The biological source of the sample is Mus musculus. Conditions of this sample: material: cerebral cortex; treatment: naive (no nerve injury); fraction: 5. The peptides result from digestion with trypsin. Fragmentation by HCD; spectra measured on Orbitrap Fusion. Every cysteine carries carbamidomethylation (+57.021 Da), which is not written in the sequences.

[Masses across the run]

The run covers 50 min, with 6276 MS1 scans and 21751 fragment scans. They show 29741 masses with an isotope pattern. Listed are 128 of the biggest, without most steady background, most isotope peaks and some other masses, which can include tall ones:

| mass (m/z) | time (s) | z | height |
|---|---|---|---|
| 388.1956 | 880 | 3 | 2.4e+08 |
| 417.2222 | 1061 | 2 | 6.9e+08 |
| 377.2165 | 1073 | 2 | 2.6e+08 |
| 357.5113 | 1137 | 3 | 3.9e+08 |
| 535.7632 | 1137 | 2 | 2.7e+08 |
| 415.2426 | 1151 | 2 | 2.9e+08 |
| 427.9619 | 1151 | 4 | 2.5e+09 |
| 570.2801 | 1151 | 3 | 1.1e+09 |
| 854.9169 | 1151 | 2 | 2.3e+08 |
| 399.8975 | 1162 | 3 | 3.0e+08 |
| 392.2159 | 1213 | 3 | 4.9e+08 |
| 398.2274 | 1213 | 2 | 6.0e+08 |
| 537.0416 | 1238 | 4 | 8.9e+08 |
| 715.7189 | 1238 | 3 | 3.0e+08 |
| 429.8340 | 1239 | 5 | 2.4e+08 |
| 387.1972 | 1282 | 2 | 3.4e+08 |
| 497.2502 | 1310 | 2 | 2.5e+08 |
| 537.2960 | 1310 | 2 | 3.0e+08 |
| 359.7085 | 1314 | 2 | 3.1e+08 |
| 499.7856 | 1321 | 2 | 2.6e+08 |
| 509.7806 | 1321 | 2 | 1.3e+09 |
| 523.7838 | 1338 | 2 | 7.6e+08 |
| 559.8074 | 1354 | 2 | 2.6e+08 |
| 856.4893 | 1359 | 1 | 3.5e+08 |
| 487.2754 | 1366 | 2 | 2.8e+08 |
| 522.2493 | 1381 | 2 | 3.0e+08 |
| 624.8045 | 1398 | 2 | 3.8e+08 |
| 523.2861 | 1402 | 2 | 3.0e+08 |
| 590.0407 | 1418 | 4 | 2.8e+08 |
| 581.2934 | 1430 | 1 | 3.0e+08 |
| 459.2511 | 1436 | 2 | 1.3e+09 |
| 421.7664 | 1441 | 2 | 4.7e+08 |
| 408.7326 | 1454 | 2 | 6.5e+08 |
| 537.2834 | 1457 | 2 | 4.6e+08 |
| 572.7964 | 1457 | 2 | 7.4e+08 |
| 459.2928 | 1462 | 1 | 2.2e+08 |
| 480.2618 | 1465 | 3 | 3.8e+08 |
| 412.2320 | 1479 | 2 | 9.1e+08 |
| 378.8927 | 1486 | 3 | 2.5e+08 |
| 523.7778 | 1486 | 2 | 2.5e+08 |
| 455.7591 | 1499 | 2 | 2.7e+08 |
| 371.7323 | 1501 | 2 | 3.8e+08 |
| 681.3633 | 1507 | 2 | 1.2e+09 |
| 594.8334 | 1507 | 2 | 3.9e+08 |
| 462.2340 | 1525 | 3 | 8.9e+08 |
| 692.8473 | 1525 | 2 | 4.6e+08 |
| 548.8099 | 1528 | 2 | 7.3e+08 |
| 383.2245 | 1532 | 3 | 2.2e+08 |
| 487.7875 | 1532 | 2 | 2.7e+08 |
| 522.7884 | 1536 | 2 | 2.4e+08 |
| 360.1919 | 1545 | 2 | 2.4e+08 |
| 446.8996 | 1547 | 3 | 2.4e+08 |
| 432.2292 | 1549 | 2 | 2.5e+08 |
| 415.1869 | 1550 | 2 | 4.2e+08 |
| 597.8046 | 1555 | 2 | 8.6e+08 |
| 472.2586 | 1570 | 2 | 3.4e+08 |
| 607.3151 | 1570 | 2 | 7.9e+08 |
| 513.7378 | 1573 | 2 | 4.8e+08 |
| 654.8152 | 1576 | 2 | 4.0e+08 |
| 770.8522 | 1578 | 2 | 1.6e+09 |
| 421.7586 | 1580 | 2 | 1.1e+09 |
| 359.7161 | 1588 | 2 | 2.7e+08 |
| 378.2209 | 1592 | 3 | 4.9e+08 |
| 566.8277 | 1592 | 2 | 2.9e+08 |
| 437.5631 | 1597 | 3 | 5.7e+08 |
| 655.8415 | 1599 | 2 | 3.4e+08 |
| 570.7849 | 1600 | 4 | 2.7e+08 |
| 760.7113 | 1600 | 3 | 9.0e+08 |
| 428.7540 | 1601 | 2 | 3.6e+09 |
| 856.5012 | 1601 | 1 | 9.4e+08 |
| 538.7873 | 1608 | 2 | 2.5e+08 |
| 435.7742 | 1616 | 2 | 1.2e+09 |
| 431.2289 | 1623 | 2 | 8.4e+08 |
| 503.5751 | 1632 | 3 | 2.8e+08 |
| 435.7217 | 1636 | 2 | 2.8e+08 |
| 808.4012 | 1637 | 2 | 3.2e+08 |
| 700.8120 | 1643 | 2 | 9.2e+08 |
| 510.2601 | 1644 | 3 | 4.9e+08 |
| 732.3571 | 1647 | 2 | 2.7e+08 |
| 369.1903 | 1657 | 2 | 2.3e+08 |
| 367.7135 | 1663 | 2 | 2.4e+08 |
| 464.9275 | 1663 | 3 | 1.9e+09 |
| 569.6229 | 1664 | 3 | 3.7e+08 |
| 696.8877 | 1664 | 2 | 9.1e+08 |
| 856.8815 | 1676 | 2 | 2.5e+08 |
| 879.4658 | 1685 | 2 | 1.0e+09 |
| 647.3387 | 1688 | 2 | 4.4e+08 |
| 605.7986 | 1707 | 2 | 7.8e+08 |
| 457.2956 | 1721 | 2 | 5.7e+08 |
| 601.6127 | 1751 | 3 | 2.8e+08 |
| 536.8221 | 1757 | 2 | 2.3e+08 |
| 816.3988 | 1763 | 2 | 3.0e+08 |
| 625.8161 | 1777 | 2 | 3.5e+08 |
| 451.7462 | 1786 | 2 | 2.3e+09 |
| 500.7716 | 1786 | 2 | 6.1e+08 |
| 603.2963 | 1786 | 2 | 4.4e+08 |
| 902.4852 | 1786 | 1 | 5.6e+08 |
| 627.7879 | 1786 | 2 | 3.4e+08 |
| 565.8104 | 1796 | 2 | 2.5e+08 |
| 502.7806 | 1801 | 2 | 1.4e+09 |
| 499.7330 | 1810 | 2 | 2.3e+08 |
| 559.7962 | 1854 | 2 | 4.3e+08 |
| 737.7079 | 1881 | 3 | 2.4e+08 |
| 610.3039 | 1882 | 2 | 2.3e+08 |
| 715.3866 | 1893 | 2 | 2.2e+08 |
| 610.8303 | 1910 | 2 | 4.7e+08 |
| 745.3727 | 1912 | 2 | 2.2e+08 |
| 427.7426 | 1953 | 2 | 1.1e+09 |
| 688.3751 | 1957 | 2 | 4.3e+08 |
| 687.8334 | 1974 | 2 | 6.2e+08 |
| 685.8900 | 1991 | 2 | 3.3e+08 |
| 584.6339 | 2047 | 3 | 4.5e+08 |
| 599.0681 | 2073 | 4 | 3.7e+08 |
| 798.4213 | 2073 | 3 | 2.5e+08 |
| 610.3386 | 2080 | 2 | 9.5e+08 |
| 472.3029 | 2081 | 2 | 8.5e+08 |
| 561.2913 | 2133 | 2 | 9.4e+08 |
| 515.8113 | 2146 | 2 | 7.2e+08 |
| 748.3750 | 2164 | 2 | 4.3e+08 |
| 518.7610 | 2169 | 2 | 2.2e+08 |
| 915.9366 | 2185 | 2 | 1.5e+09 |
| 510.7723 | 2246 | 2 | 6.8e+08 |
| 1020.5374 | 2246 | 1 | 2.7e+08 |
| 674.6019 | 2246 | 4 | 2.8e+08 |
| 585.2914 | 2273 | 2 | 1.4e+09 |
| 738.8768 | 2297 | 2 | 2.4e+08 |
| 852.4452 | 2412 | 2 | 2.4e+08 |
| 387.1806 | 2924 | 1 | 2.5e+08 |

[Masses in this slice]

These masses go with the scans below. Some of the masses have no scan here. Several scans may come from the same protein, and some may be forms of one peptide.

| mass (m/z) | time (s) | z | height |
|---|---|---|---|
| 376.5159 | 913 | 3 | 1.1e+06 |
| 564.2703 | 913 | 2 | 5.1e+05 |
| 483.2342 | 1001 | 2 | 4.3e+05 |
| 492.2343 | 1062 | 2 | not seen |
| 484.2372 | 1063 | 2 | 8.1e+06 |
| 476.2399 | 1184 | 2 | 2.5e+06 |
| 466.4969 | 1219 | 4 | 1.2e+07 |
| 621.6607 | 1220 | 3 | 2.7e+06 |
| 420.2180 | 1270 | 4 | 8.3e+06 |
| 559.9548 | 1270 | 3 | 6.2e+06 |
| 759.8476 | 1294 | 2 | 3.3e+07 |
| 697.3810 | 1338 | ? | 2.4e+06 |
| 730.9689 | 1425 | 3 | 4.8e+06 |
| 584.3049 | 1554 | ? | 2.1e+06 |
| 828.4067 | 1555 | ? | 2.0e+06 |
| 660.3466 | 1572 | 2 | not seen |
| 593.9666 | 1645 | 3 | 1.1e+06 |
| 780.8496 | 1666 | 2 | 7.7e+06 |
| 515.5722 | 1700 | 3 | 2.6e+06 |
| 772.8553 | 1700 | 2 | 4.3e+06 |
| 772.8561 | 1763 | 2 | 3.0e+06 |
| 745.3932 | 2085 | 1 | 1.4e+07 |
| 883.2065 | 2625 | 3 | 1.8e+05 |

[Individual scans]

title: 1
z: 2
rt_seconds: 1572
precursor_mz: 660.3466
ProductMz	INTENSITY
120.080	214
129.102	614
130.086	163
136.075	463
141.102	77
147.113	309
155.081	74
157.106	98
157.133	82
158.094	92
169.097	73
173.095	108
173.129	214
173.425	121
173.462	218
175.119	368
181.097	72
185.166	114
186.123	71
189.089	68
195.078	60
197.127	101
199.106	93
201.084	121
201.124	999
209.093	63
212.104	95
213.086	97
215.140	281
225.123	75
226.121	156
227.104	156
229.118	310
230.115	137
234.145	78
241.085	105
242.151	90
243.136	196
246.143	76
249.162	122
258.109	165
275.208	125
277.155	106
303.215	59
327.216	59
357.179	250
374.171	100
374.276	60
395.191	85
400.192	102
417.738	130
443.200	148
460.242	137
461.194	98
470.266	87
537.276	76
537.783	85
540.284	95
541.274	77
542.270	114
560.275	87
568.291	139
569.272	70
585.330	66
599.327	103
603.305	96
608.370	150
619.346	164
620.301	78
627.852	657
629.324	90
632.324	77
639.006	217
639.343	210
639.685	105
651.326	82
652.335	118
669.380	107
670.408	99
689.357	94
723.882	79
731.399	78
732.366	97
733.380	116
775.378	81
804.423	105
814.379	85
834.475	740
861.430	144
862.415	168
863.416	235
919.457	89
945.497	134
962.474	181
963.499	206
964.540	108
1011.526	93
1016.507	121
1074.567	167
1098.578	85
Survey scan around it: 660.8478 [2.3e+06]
Peptide call: DLQEPEFSVKK 0.99
Source protein: Histamine N-methyltransferase (Hnmt, Q91VF2)
Identified fragments: 120.080: imm(F); 129.102: y1-H2O; 130.086: y1-NH3; 147.113: y1; 201.124: a2; 229.118: b2; 275.208: y2; 357.179: b3; 374.171: internal PEF; 374.276: y3; 417.738: y7++; 537.276: y9-H2O++; 537.783: y9-NH3++; 560.275: internal PEFSV; 608.370: y5; 834.475: y7; 945.497: y8-H2O; 963.499: y8; 1074.567: y9-NH3

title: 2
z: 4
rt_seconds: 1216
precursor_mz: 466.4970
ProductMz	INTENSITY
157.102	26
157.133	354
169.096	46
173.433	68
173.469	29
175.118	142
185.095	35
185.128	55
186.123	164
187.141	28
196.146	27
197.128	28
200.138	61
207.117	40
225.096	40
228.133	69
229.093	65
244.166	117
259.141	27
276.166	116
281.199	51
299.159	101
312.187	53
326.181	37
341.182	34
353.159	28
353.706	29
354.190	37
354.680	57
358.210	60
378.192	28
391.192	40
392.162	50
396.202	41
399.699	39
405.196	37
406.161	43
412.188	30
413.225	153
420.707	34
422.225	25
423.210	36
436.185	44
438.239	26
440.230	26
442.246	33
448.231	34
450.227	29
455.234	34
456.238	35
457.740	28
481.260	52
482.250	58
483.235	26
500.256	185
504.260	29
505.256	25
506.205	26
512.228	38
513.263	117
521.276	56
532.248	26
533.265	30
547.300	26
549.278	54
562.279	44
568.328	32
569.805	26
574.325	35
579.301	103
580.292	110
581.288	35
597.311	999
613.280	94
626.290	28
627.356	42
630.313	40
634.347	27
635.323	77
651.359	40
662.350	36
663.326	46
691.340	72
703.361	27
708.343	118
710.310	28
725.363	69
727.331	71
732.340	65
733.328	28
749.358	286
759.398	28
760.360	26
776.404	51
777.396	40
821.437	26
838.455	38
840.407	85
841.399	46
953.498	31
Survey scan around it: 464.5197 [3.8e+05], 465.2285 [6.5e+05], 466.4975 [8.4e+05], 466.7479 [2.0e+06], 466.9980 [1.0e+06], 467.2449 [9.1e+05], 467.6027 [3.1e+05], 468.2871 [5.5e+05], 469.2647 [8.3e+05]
Peptide call: GKLTNHM[Oxidation]INLQPSHTR 0.99
Source protein: NADH-ubiquinone oxidoreductase chain 4 (Mtnd4, P03911)
Identified fragments: 169.096: b2-NH3; 175.118: y1; 186.123: b2; 200.138: internal IN-CO; 207.117: y3++; 225.096: internal SH; 228.133: internal IN; 259.141: y2-NH3; 276.166: y2; 281.199: b3-H2O; 299.159: y5++; 326.181: b6++; 353.159: internal TNH; 354.680: y6-NH3++; 391.192: b7-NH3++; 396.202: y3-NH3; 399.699: b7++; 413.225: y3; 456.238: b8++; 482.250: y4-H2O; 483.235: y4-NH3; 500.256: y4; 504.260: b9-H2O++; 512.228: internal NHM[Oxidation]I; 513.263: b9++; 569.805: b10++; 579.301: y5-H2O; 580.292: y5-NH3; 597.311: y5; 651.359: b6; 708.343: y6-NH3; 725.363: y6; 821.437: y7-NH3; 838.455: y7

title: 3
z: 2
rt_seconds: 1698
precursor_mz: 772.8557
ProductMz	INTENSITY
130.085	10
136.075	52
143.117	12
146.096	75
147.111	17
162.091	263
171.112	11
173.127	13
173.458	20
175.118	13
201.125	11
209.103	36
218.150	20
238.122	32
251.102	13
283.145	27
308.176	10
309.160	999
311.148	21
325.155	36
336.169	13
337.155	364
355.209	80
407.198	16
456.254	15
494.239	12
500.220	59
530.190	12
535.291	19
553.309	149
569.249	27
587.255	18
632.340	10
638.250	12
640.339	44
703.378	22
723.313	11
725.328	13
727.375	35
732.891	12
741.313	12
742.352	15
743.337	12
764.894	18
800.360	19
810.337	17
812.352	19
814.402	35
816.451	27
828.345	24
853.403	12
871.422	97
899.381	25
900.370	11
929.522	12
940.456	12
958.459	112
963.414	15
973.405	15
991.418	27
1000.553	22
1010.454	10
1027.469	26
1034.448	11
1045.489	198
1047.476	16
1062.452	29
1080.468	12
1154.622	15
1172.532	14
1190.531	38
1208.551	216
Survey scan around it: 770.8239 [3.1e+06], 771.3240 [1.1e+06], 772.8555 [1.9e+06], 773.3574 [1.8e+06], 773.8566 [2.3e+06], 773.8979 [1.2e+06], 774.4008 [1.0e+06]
Peptide call: [Delta:H(2)C(2)]-FYYSSGSSSPTHAK 0.85; else none of these 0.15
Source protein: Claudin-11 (Cldn11, Q60771)
Identified fragments: 130.085: y1-NH3; 136.075: imm(Y); 146.096: a1; 147.111: y1; 201.125: y2-NH3; 209.103: internal HA; 218.150: y2; 251.102: internal YS; 309.160: a2; 336.169: internal PTH; 337.155: b2; 355.209: y3; 456.254: y4; 500.220: b3; 535.291: y5-H2O; 553.309: y5; 569.249: b4-H2O; 587.255: b4; 640.339: y6; 727.375: y7; 814.402: y8; 853.403: y9-H2O; 871.422: y9; 940.456: y10-H2O; 958.459: y10; 1027.469: y11-H2O; 1045.489: y11; 1190.531: y12-H2O; 1208.551: y12

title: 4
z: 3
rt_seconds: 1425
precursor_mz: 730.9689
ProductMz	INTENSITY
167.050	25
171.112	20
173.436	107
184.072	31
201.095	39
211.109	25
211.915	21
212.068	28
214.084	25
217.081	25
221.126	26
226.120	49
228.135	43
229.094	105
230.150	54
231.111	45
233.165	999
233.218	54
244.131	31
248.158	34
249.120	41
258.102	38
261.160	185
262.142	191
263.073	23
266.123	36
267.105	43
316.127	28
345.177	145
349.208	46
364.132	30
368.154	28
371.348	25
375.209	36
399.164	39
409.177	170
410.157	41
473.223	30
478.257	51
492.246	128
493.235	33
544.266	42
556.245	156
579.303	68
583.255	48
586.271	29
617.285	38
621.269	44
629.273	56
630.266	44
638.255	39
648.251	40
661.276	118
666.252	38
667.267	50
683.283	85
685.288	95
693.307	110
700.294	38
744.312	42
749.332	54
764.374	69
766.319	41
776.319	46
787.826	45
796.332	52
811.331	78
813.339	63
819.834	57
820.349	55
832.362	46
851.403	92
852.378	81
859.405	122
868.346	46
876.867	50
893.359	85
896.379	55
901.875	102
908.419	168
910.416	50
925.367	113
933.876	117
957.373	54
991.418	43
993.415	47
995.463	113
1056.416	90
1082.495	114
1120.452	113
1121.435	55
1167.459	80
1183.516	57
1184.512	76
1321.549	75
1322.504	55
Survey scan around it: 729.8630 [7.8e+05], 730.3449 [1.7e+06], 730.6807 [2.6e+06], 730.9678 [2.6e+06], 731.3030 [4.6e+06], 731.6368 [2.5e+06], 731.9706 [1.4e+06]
Peptide call: FLNNSTEHQCM[Oxidation]QEFM[Oxidation]DK 0.90
Source protein: Histamine N-methyltransferase (Hnmt, Q91VF2)
Identified fragments: 233.165: a2; 244.131: y2-H2O; 261.160: b2; 262.142: y2; 316.127: internal NNS; 345.177: y3-CH4SO; 368.154: internal TEH; 375.209: b3; 409.177: y3; 492.246: y4-CH4SO; 556.245: y4; 685.288: y5; 813.339: y6; 896.379: y7-CH4SO; 957.373: y15-NH3++; 1056.416: y8-CH4SO
Probable co-eluting peptide: TKSENGLEFTSSGSANTETTK/3 at m/z 730.35, with 230.150: b2; 349.208: y3; 579.303: y5; 995.463: y10; 1082.495: y11

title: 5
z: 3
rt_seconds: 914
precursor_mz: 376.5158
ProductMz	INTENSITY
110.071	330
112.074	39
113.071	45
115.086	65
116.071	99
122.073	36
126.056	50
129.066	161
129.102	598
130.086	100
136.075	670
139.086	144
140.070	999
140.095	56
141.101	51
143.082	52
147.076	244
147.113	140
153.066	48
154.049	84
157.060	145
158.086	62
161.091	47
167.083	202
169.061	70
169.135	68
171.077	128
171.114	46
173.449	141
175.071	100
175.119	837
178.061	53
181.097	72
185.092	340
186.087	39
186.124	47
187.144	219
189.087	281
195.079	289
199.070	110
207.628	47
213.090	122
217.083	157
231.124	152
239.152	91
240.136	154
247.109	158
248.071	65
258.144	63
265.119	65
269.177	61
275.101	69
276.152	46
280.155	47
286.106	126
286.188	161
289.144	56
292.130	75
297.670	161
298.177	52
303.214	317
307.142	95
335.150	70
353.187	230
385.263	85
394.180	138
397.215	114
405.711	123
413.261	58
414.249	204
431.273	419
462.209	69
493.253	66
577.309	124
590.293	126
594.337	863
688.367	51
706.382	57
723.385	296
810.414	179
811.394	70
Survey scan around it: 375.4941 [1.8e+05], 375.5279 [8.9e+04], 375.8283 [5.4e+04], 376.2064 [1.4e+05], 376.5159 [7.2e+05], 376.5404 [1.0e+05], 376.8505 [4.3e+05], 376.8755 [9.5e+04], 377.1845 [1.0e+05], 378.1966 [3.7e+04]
Peptide call: ETSSEYQKR 0.99
Source protein: Histamine N-methyltransferase (Hnmt, Q91VF2)
Identified fragments: 136.075: imm(Y); 175.119: y1; 207.628: y3-NH3++; 213.090: b2-H2O; 286.188: y2-NH3; 297.670: y4++; 303.214: y2; 353.187: y5-H2O++; 405.711: y6++; 413.261: y3-H2O; 414.249: y3-NH3; 431.273: y3; 577.309: y4-NH3; 594.337: y4; 723.385: y5; 810.414: y6

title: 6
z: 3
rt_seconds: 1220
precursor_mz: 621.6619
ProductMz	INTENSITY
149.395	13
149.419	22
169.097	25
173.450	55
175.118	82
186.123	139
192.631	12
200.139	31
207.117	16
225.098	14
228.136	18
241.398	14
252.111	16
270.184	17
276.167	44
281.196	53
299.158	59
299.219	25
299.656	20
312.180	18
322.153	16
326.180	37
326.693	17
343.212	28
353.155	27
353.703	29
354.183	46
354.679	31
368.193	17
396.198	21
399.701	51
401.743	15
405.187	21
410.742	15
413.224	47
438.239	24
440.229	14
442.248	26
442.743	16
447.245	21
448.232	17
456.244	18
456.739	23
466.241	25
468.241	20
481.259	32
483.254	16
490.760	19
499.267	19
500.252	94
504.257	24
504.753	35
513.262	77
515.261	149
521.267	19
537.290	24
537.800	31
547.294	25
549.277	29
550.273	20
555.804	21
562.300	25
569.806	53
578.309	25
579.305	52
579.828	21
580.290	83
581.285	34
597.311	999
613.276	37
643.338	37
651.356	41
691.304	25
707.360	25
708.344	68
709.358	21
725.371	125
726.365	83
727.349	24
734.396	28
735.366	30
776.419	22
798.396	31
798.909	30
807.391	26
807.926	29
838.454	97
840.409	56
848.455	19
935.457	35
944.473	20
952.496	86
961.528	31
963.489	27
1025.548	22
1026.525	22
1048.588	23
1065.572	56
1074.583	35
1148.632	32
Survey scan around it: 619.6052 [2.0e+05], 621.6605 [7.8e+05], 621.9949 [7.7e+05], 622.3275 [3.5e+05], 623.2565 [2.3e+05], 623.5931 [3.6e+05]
Same neutral mass as scan 2, in a different charge state and at about the same time. The peaks in common include that scan's y2, y3, y3++, y4, y5, y5++, y6 and y7.
Peptide call: GKLTNHM[Oxidation]INLQPSHTR 0.99
Source protein: NADH-ubiquinone oxidoreductase chain 4 (Mtnd4, P03911)
Identified fragments: 169.097: b2-NH3; 175.118: y1; 186.123: b2; 200.139: internal IN-CO; 207.117: y3++; 225.098: internal SH; 228.136: internal IN; 252.111: internal NH; 276.167: y2; 281.196: b3-H2O; 299.158: y5++; 322.153: internal PSH; 326.180: b6++; 353.155: internal TNH; 354.183: y6-H2O++; 354.679: y6-NH3++; 396.198: y3-NH3; 399.701: b7++; 413.224: y3; 447.245: b8-H2O++; 456.244: b8++; 466.241: internal LTNH; 468.241: y8-NH3++; 500.252: y4; 504.257: b9-H2O++; 504.753: b9-NH3++; 513.262: b9++; 569.806: b10++; 579.305: y5-H2O; 580.290: y5-NH3; 597.311: y5; 651.356: b6; 707.360: y6-H2O; 708.344: y6-NH3; 725.371: y6; 734.396: b7-CH4SO; 798.396: b7; 838.454: y7; 935.457: y8-NH3; 952.496: y8; 1065.572: y9

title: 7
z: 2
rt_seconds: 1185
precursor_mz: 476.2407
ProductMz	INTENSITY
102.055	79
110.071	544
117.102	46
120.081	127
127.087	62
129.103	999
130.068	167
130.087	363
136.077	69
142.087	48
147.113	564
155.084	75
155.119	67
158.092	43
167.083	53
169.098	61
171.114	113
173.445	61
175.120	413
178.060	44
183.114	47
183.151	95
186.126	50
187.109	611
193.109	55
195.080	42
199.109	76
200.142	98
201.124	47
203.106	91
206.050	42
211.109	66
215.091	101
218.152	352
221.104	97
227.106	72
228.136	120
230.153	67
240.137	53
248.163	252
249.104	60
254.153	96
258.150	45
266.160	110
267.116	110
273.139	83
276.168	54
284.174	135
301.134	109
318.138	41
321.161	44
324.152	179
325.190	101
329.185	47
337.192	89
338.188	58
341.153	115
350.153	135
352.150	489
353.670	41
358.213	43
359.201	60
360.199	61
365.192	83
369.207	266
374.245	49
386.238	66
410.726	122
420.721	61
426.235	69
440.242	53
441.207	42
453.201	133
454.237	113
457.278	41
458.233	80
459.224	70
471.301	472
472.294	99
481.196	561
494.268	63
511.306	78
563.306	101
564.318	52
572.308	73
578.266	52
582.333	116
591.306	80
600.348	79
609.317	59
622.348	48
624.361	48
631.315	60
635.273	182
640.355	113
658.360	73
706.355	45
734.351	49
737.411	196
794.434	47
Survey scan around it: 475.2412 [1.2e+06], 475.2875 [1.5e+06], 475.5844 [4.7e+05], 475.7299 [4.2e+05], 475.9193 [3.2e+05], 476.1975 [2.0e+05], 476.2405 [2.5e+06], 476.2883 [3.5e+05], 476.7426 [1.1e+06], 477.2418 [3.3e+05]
Peptide call: [Delta:H(2)C(2)]-MGHEPGVAK 0.75; else none of these 0.25
Source protein: Claudin-11 (Cldn11, Q60771), if the peptide is right
Identified fragments: 102.055: imm(E); 110.071: imm(H); 129.103: y1-H2O; 130.068: a1; 130.087: y1-NH3; 147.113: y1; 200.142: y2-H2O; 201.124: y2-NH3; 215.091: b2; 218.152: y2; 228.136: internal GVA; 254.153: internal PGV; 318.138: b6++; 324.152: a3; 325.190: internal PGVA; 352.150: b3; 360.199: y7-H2O++; 369.207: y7++; 374.245: y4; 471.301: y5; 481.196: b4; 582.333: y6-H2O; 600.348: y6; 635.273: b6; 734.351: b7; 737.411: y7; 794.434: y8

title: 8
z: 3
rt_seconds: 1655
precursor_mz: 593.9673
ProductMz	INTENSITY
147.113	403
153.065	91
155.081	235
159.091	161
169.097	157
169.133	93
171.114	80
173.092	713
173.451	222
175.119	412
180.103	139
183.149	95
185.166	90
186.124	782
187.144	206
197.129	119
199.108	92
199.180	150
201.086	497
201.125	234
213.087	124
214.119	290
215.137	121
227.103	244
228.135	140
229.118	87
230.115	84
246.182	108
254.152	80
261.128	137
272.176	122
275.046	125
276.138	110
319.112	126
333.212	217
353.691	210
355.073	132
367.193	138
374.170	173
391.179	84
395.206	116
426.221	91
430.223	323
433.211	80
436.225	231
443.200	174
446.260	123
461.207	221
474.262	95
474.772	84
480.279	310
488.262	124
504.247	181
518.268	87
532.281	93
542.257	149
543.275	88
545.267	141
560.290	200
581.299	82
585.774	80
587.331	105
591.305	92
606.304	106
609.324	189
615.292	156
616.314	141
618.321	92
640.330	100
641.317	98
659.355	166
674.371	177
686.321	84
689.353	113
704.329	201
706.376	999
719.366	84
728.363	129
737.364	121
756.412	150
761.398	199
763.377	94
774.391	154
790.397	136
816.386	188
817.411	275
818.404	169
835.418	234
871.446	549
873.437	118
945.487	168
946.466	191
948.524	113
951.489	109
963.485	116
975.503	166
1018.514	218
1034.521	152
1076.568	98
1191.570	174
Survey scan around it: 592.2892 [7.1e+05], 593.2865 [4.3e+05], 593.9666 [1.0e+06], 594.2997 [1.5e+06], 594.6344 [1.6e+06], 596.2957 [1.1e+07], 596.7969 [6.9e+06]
Peptide call: AEIM[Oxidation]KDLQEPEFSVK 0.99
Source protein: Histamine N-methyltransferase (Hnmt, Q91VF2)
Identified fragments: 147.113: y1; 173.092: a2; 201.086: b2; 246.182: y2; 333.212: y3; 353.691: y6++; 374.170: internal PEF; 433.211: a4; 443.200: b4-H2O; 461.207: b4; 480.279: y4; 504.247: internal IM[Oxidation]KD; 591.305: y5-H2O; 609.324: y5; 640.330: b6-CH4SO; 686.321: b6-H2O; 689.353: y6-NH3; 704.329: b6; 706.376: y6; 790.397: y13++; 817.411: b7; 818.404: y7-NH3; 835.418: y7; 946.466: y8-NH3; 963.485: y8; 1076.568: y9; 1191.570: y10

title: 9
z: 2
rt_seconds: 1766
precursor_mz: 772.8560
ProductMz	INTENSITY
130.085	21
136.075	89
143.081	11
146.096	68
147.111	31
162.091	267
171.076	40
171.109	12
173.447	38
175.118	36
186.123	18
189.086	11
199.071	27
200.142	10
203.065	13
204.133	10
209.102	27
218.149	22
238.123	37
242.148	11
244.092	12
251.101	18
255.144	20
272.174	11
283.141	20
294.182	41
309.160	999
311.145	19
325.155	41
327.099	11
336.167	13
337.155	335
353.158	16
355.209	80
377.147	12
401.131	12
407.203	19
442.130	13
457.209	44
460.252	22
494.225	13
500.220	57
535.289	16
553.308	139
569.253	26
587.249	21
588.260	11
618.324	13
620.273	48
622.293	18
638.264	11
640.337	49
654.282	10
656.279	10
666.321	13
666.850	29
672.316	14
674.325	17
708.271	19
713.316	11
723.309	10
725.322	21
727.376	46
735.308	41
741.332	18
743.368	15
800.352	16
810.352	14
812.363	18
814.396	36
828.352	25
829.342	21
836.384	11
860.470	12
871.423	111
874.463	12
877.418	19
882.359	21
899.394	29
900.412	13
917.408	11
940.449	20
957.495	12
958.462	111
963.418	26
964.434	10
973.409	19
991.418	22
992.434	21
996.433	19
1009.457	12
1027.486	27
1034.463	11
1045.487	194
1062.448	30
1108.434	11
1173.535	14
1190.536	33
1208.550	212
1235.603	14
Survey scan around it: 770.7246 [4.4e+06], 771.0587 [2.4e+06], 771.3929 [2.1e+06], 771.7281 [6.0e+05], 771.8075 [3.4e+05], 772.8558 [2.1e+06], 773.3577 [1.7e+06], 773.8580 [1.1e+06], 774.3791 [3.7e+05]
The same precursor as scan 3. Shared peaks include that scan's y5, y6, y7, y8, y9, y10, y11 and y12.
Peptide call: [Delta:H(2)C(2)]-FYYSSGSSSPTHAK 0.80; else none of these 0.20
Source protein: Claudin-11 (Cldn11, Q60771), if the peptide is right
Identified fragments: 130.085: y1-NH3; 136.075: imm(Y); 146.096: a1; 147.111: y1; 209.102: internal HA; 218.149: y2; 251.101: internal YS; 309.160: a2; 336.167: internal PTH; 337.155: b2; 355.209: y3; 407.203: internal PTHA; 500.220: b3; 535.289: y5-H2O; 553.308: y5; 587.249: b4; 640.337: y6; 656.279: b5-H2O; 727.376: y7; 814.396: y8; 871.423: y9; 940.449: y10-H2O; 958.462: y10; 1027.486: y11-H2O; 1045.487: y11; 1190.536: y12-H2O; 1208.550: y12

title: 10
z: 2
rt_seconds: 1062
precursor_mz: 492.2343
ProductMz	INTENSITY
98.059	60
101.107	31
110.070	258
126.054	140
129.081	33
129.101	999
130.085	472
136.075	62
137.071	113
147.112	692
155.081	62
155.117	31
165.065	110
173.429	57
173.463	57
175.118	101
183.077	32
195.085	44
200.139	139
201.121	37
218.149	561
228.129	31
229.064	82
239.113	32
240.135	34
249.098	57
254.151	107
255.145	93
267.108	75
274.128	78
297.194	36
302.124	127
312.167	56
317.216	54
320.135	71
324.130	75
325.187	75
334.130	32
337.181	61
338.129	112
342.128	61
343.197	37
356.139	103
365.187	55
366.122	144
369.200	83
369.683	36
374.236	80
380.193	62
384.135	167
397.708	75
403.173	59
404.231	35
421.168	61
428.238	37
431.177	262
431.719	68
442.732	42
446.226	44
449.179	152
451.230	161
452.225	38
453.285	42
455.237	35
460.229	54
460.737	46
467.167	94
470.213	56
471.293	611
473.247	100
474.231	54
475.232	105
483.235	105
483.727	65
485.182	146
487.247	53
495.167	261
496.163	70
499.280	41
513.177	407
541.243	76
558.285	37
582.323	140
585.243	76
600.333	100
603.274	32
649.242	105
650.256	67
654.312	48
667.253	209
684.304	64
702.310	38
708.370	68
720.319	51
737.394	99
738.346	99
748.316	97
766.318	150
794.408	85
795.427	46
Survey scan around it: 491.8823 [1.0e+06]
Peptide call: [Acetyl]-M[Oxidation]GHEPGVAK 0.90
Source protein: Claudin-11 (Cldn11, Q60771)
Identified fragments: 101.107: imm(K); 110.070: imm(H); 129.101: y1-H2O; 130.085: y1-NH3; 147.112: y1; 155.081: internal PG; 183.077: b2-CH4SO; 195.085: internal GH; 200.139: y2-H2O; 201.121: y2-NH3; 218.149: y2; 229.064: b2-H2O; 239.113: internal HE-CO; 249.098: internal HE-H2O; 254.151: internal PGV; 267.108: internal HE; 317.216: y3; 320.135: b3-CH4SO; 324.130: internal GHE; 325.187: internal PGVA; 334.130: b6++; 356.139: a3; 366.122: b3-H2O; 369.200: y7++; 374.236: y4; 384.135: b3; 397.708: y8++; 449.179: b4-CH4SO; 471.293: y5; 483.235: p-H2O++; 483.727: p-NH3++; 485.182: a4; 495.167: b4-H2O; 513.177: b4; 582.323: y6-H2O; 600.333: y6; 649.242: b6-H2O; 667.253: b6; 737.394: y7; 748.316: b7-H2O; 766.318: b7; 794.408: y8

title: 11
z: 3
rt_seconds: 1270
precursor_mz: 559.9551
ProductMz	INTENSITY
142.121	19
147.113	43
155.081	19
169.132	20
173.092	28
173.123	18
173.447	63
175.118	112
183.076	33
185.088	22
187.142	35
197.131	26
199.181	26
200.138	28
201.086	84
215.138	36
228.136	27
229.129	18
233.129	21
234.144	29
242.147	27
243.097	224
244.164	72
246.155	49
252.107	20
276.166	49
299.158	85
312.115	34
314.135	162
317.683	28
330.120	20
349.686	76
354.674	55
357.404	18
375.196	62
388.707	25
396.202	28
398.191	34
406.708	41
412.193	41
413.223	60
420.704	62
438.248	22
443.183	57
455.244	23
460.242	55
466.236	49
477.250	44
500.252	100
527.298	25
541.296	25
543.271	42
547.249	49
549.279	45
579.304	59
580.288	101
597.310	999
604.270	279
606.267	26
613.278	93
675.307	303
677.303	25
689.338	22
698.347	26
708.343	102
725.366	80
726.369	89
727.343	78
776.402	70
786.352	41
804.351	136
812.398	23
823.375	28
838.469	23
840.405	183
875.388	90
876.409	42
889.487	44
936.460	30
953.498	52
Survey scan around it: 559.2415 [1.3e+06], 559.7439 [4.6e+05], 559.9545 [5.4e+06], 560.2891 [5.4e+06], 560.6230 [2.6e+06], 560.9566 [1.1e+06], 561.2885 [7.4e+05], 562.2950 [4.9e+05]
Compared with scan 2, this peptide measures about 185.12 Da lighter. The peaks in common include that scan's y1, y2, y3, y4, y5, y5++, y6 and y7. Moved by the same mass, divided by the ion's charge: that scan's b6 to 466.236 (b4 here), b9++ to 420.704 (b7++ here), b10++ to 477.250 (b8++ here).
Peptide call: LTNHM[Oxidation]INLQPSHTR 0.99
Source protein: NADH-ubiquinone oxidoreductase chain 4 (Mtnd4, P03911)
Identified fragments: 175.118: y1; 187.142: a2; 197.131: b2-H2O; 200.138: internal IN-CO; 215.138: b2; 228.136: internal IN; 242.147: internal LQ; 252.107: internal NH; 276.166: y2; 299.158: y5++; 354.674: b6-H2O++; 396.202: y3-NH3; 412.193: b7-NH3++; 413.223: y3; 420.704: b7++; 438.248: a4; 466.236: b4; 477.250: b8++; 500.252: y4; 549.279: b5-CH4SO; 579.304: y5-H2O; 580.288: y5-NH3; 597.310: y5; 613.278: b5; 708.343: b6-H2O; 725.366: y6; 726.369: b6; 776.402: b7-CH4SO; 823.375: b7-NH3; 838.469: y7; 840.405: b7; 889.487: b8-CH4SO; 936.460: b8-NH3; 953.498: b8

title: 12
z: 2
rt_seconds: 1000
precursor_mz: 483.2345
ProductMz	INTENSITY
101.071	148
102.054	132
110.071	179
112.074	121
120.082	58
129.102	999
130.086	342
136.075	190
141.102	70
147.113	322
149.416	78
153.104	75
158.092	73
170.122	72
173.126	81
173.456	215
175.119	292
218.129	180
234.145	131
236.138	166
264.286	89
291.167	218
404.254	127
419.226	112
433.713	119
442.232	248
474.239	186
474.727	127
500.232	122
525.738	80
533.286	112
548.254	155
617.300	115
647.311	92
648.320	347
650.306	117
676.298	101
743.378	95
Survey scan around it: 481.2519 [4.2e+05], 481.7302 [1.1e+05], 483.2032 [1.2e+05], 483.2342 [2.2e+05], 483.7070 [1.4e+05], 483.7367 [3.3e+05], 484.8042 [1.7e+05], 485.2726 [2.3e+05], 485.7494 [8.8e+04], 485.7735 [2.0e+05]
Peptide call: [Acetyl]-KM[Oxidation]DELGSK 0.50; else K[Acetyl]M[Oxidation]DELGSK 0.45
The peaks do not settle the modification site.
Source protein: Claudin-11 (Cldn11, Q60771)
Identified fragments under the best match: 102.054: imm(E); 129.102: y1-H2O; 130.086: y1-NH3; 147.113: y1; 234.145: y2; 291.167: y3; 404.254: y4; 474.727: p-NH3++; 533.286: y5; 648.320: y6

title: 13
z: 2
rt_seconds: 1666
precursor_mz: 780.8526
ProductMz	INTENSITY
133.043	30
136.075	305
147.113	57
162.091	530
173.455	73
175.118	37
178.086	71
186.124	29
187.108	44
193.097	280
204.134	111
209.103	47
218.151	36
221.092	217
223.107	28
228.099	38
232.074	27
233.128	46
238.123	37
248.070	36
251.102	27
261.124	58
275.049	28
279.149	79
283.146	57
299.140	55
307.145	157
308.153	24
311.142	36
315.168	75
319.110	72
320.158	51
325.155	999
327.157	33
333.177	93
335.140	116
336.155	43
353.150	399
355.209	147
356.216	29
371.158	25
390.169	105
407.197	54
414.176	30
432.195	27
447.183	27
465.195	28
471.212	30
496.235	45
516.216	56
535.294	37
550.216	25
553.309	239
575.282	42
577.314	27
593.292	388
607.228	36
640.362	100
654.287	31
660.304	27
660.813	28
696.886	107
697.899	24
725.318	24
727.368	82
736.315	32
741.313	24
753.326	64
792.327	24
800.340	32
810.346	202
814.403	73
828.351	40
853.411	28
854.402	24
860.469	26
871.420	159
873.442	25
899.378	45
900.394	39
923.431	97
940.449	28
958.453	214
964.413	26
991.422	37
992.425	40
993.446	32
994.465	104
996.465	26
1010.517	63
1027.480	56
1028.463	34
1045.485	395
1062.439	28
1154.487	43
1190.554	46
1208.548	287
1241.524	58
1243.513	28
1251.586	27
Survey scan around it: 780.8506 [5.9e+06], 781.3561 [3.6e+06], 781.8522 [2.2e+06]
Compared with scan 3, the neutral mass is about 15.99 Da heavier. The peaks in common include scan 3's y3, y5, y7, y8, y9, y10, y11 and y12. Shifted by that mass: scan 3's b2 to 353.150, b3 to 516.216.
Peptide call: [Acetyl]-FYYSSGSSSPTHAK 0.85; else none of these 0.15
Source protein: Claudin-11 (Cldn11, Q60771)
Identified fragments: 136.075: imm(Y); 147.113: y1; 162.091: a1; 209.103: internal HA; 218.151: y2; 223.107: internal YS-CO; 251.102: internal YS; 325.155: a2; 335.140: b2-H2O; 353.150: b2; 355.209: y3; 471.212: y10-NH3++; 516.216: b3; 535.294: y5-H2O; 553.309: y5; 727.368: y7; 814.403: y8; 853.411: y9-H2O; 854.402: y9-NH3; 871.420: y9; 940.449: y10-H2O; 958.453: y10; 1027.480: y11-H2O; 1028.463: y11-NH3; 1045.485: y11; 1190.554: y12-H2O; 1208.548: y12

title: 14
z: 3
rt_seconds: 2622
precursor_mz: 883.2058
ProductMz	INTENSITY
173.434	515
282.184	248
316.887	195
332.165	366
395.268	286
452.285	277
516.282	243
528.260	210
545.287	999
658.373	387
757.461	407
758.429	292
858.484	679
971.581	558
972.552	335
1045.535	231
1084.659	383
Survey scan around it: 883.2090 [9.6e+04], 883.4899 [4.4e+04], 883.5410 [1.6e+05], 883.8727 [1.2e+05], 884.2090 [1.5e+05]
Peptide call: ALM[Oxidation]IAASVLGLPAILLLLTVLPCIR 0.90
Source protein: Claudin-11 (Cldn11, Q60771)
Identified fragments: 282.184: internal LPA; 332.165: b3; 395.268: internal LPAI; 452.285: b5-CH4SO; 516.282: b5; 528.260: y4-NH3; 545.287: y4; 658.373: y5; 858.484: y7; 971.581: y8; 1084.659: y9

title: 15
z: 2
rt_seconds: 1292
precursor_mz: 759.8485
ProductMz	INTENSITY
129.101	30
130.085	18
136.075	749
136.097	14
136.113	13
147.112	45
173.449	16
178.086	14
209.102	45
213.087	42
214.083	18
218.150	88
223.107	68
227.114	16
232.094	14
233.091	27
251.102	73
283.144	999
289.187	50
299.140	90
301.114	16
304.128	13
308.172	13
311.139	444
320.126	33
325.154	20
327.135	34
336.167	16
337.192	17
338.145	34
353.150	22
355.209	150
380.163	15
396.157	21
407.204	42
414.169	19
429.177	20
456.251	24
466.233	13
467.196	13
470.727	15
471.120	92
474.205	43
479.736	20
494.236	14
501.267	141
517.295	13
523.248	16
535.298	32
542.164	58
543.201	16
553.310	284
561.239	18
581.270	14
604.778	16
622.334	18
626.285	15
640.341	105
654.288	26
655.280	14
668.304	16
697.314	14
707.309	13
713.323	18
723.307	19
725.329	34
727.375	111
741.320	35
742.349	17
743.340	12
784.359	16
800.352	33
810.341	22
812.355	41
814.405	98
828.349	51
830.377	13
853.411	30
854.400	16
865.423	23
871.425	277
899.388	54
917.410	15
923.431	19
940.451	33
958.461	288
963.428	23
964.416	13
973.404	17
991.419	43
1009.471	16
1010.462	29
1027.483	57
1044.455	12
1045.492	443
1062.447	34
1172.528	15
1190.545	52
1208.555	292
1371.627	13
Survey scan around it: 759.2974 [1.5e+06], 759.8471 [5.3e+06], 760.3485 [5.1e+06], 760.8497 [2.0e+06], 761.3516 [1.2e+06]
Compared with scan 3, the neutral mass is about 26.01 Da lighter. Shared peaks include that scan's y5, y6, y7, y8, y9, y10, y11 and y12. Shifted by that mass: that scan's b2 to 311.139, b3 to 474.205, b4 to 561.239.
Peptide call: FYYSSGSSSPTHAK 0.99
Source protein: Claudin-11 (Cldn11, Q60771)
Identified fragments: 129.101: y1-H2O; 130.085: y1-NH3; 136.075: imm(Y); 147.112: y1; 209.102: internal HA; 214.083: internal SSG-H2O; 218.150: y2; 223.107: internal YS-CO; 232.094: internal SSG; 233.091: internal YS-H2O; 251.102: internal YS; 283.144: a2; 299.140: internal YY-CO; 311.139: b2; 327.135: internal YY; 336.167: internal PTH; 355.209: y3; 396.157: internal YYS-H2O; 407.204: internal PTHA; 414.169: internal YYS; 456.251: y4; 470.727: y10-H2O++; 474.205: b3; 479.736: y10++; 523.248: y11++; 535.298: y5-H2O; 553.310: y5; 561.239: b4; 604.778: y12++; 622.334: y6-H2O; 640.341: y6; 727.375: y7; 814.405: y8; 853.411: y9-H2O; 854.400: y9-NH3; 871.425: y9; 940.451: y10-H2O; 958.461: y10; 1027.483: y11-H2O; 1045.492: y11; 1190.545: y12-H2O; 1208.555: y12; 1371.627: y13

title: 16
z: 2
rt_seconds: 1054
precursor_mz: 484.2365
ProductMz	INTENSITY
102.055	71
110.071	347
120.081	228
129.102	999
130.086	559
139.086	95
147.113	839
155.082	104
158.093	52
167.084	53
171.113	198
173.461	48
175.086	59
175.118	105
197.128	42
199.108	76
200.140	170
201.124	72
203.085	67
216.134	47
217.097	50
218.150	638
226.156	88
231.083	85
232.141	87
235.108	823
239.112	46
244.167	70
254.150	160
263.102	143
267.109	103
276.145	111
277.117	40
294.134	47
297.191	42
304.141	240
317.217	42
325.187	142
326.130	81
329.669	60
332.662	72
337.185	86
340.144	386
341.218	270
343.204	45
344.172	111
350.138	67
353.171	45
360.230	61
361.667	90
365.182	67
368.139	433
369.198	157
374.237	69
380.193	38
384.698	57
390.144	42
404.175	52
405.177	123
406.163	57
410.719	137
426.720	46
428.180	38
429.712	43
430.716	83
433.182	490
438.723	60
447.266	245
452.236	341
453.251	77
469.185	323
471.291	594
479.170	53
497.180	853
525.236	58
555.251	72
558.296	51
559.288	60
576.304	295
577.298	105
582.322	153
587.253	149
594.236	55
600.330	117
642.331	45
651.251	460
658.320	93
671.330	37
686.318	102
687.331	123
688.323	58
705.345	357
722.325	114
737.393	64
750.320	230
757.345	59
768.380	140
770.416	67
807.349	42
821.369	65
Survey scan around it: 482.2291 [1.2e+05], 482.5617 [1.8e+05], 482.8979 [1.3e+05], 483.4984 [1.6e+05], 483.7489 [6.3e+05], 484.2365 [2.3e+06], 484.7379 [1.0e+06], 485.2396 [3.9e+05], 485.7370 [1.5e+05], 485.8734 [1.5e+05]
Relative to scan 10, the neutral mass is about 16.00 Da lighter. Shared peaks include scan 10's y1, y2, y3, y4, y5, y6, y7 and y7++. Moved by the same mass, divided by the ion's charge: that scan's b3 to 368.139, b4 to 497.180, b6 to 651.251, b6++ to 326.130, b7 to 750.320.
Peptide call: [Acetyl]-MGHEPGVAK 0.85; else none of these 0.15
Source protein: Claudin-11 (Cldn11, Q60771)
Identified fragments: 102.055: imm(E); 110.071: imm(H); 129.102: y1-H2O; 130.086: y1-NH3; 147.113: y1; 200.140: y2-H2O; 201.124: y2-NH3; 203.085: a2; 218.150: y2; 231.083: b2; 254.150: internal PGV; 317.217: y3; 325.187: internal PGVA; 326.130: b6++; 340.144: a3; 368.139: b3; 369.198: y7++; 374.237: y4; 469.185: a4; 471.291: y5; 479.170: b4-H2O; 497.180: b4; 582.322: y6-H2O; 594.236: b5; 600.330: y6; 651.251: b6; 722.325: a7; 737.393: y7; 750.320: b7; 821.369: b8

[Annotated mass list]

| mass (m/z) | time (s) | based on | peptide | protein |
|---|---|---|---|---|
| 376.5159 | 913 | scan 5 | ETSSEYQKR | Hnmt |
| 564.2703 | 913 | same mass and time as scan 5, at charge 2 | ETSSEYQKR | Hnmt |
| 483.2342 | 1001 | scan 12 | [Acetyl]-KM[Oxidation]DELGSK (site uncertain) | Cldn11 |
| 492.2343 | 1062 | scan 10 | [Acetyl]-M[Oxidation]GHEPGVAK | Cldn11 |
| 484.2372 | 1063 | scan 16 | [Acetyl]-MGHEPGVAK | Cldn11 |
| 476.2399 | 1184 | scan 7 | [Delta:H(2)C(2)]-MGHEPGVAK (uncertain) | Cldn11, if the peptide is right |
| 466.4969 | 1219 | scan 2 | GKLTNHM[Oxidation]INLQPSHTR | Mtnd4 |
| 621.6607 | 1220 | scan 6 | GKLTNHM[Oxidation]INLQPSHTR | Mtnd4 |
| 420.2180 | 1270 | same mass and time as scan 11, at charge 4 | LTNHM[Oxidation]INLQPSHTR | Mtnd4 |
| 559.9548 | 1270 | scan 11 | LTNHM[Oxidation]INLQPSHTR | Mtnd4 |
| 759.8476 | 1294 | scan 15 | FYYSSGSSSPTHAK | Cldn11 |
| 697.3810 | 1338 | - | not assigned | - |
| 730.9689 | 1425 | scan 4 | FLNNSTEHQCM[Oxidation]QEFM[Oxidation]DK | Hnmt |
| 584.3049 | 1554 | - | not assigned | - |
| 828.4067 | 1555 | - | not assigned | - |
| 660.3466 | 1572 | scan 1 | DLQEPEFSVKK | Hnmt |
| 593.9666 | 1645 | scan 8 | AEIM[Oxidation]KDLQEPEFSVK | Hnmt |
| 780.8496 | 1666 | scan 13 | [Acetyl]-FYYSSGSSSPTHAK | Cldn11 |
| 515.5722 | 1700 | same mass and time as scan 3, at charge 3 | [Delta:H(2)C(2)]-FYYSSGSSSPTHAK | Cldn11 |
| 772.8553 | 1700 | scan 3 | [Delta:H(2)C(2)]-FYYSSGSSSPTHAK | Cldn11 |
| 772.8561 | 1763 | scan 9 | [Delta:H(2)C(2)]-FYYSSGSSSPTHAK (uncertain) | Cldn11, if the peptide is right |
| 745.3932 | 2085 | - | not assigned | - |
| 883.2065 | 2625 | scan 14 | ALM[Oxidation]IAASVLGLPAILLLLTVLPCIR | Cldn11 |

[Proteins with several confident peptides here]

- Scans 1, 4, 5 and 8: 4 peptides of Histamine N-methyltransferase (Hnmt, Q91VF2). These scans cover residues 22-38, 118-126 and 261-276 of its 295 residues.
- Scans 2, 6 and 11: 2 peptides of NADH-ubiquinone oxidoreductase chain 4 (Mtnd4, P03911). These scans cover residues 417-432 of its 459 residues.
- Scans 3, 10, 12, 13, 14, 15 and 16: 4 peptides of Claudin-11 (Cldn11, Q60771). These scans cover residues 43-50, 83-116 and 190-203 of its 207 residues. Scans 7 and 9 may belong here too.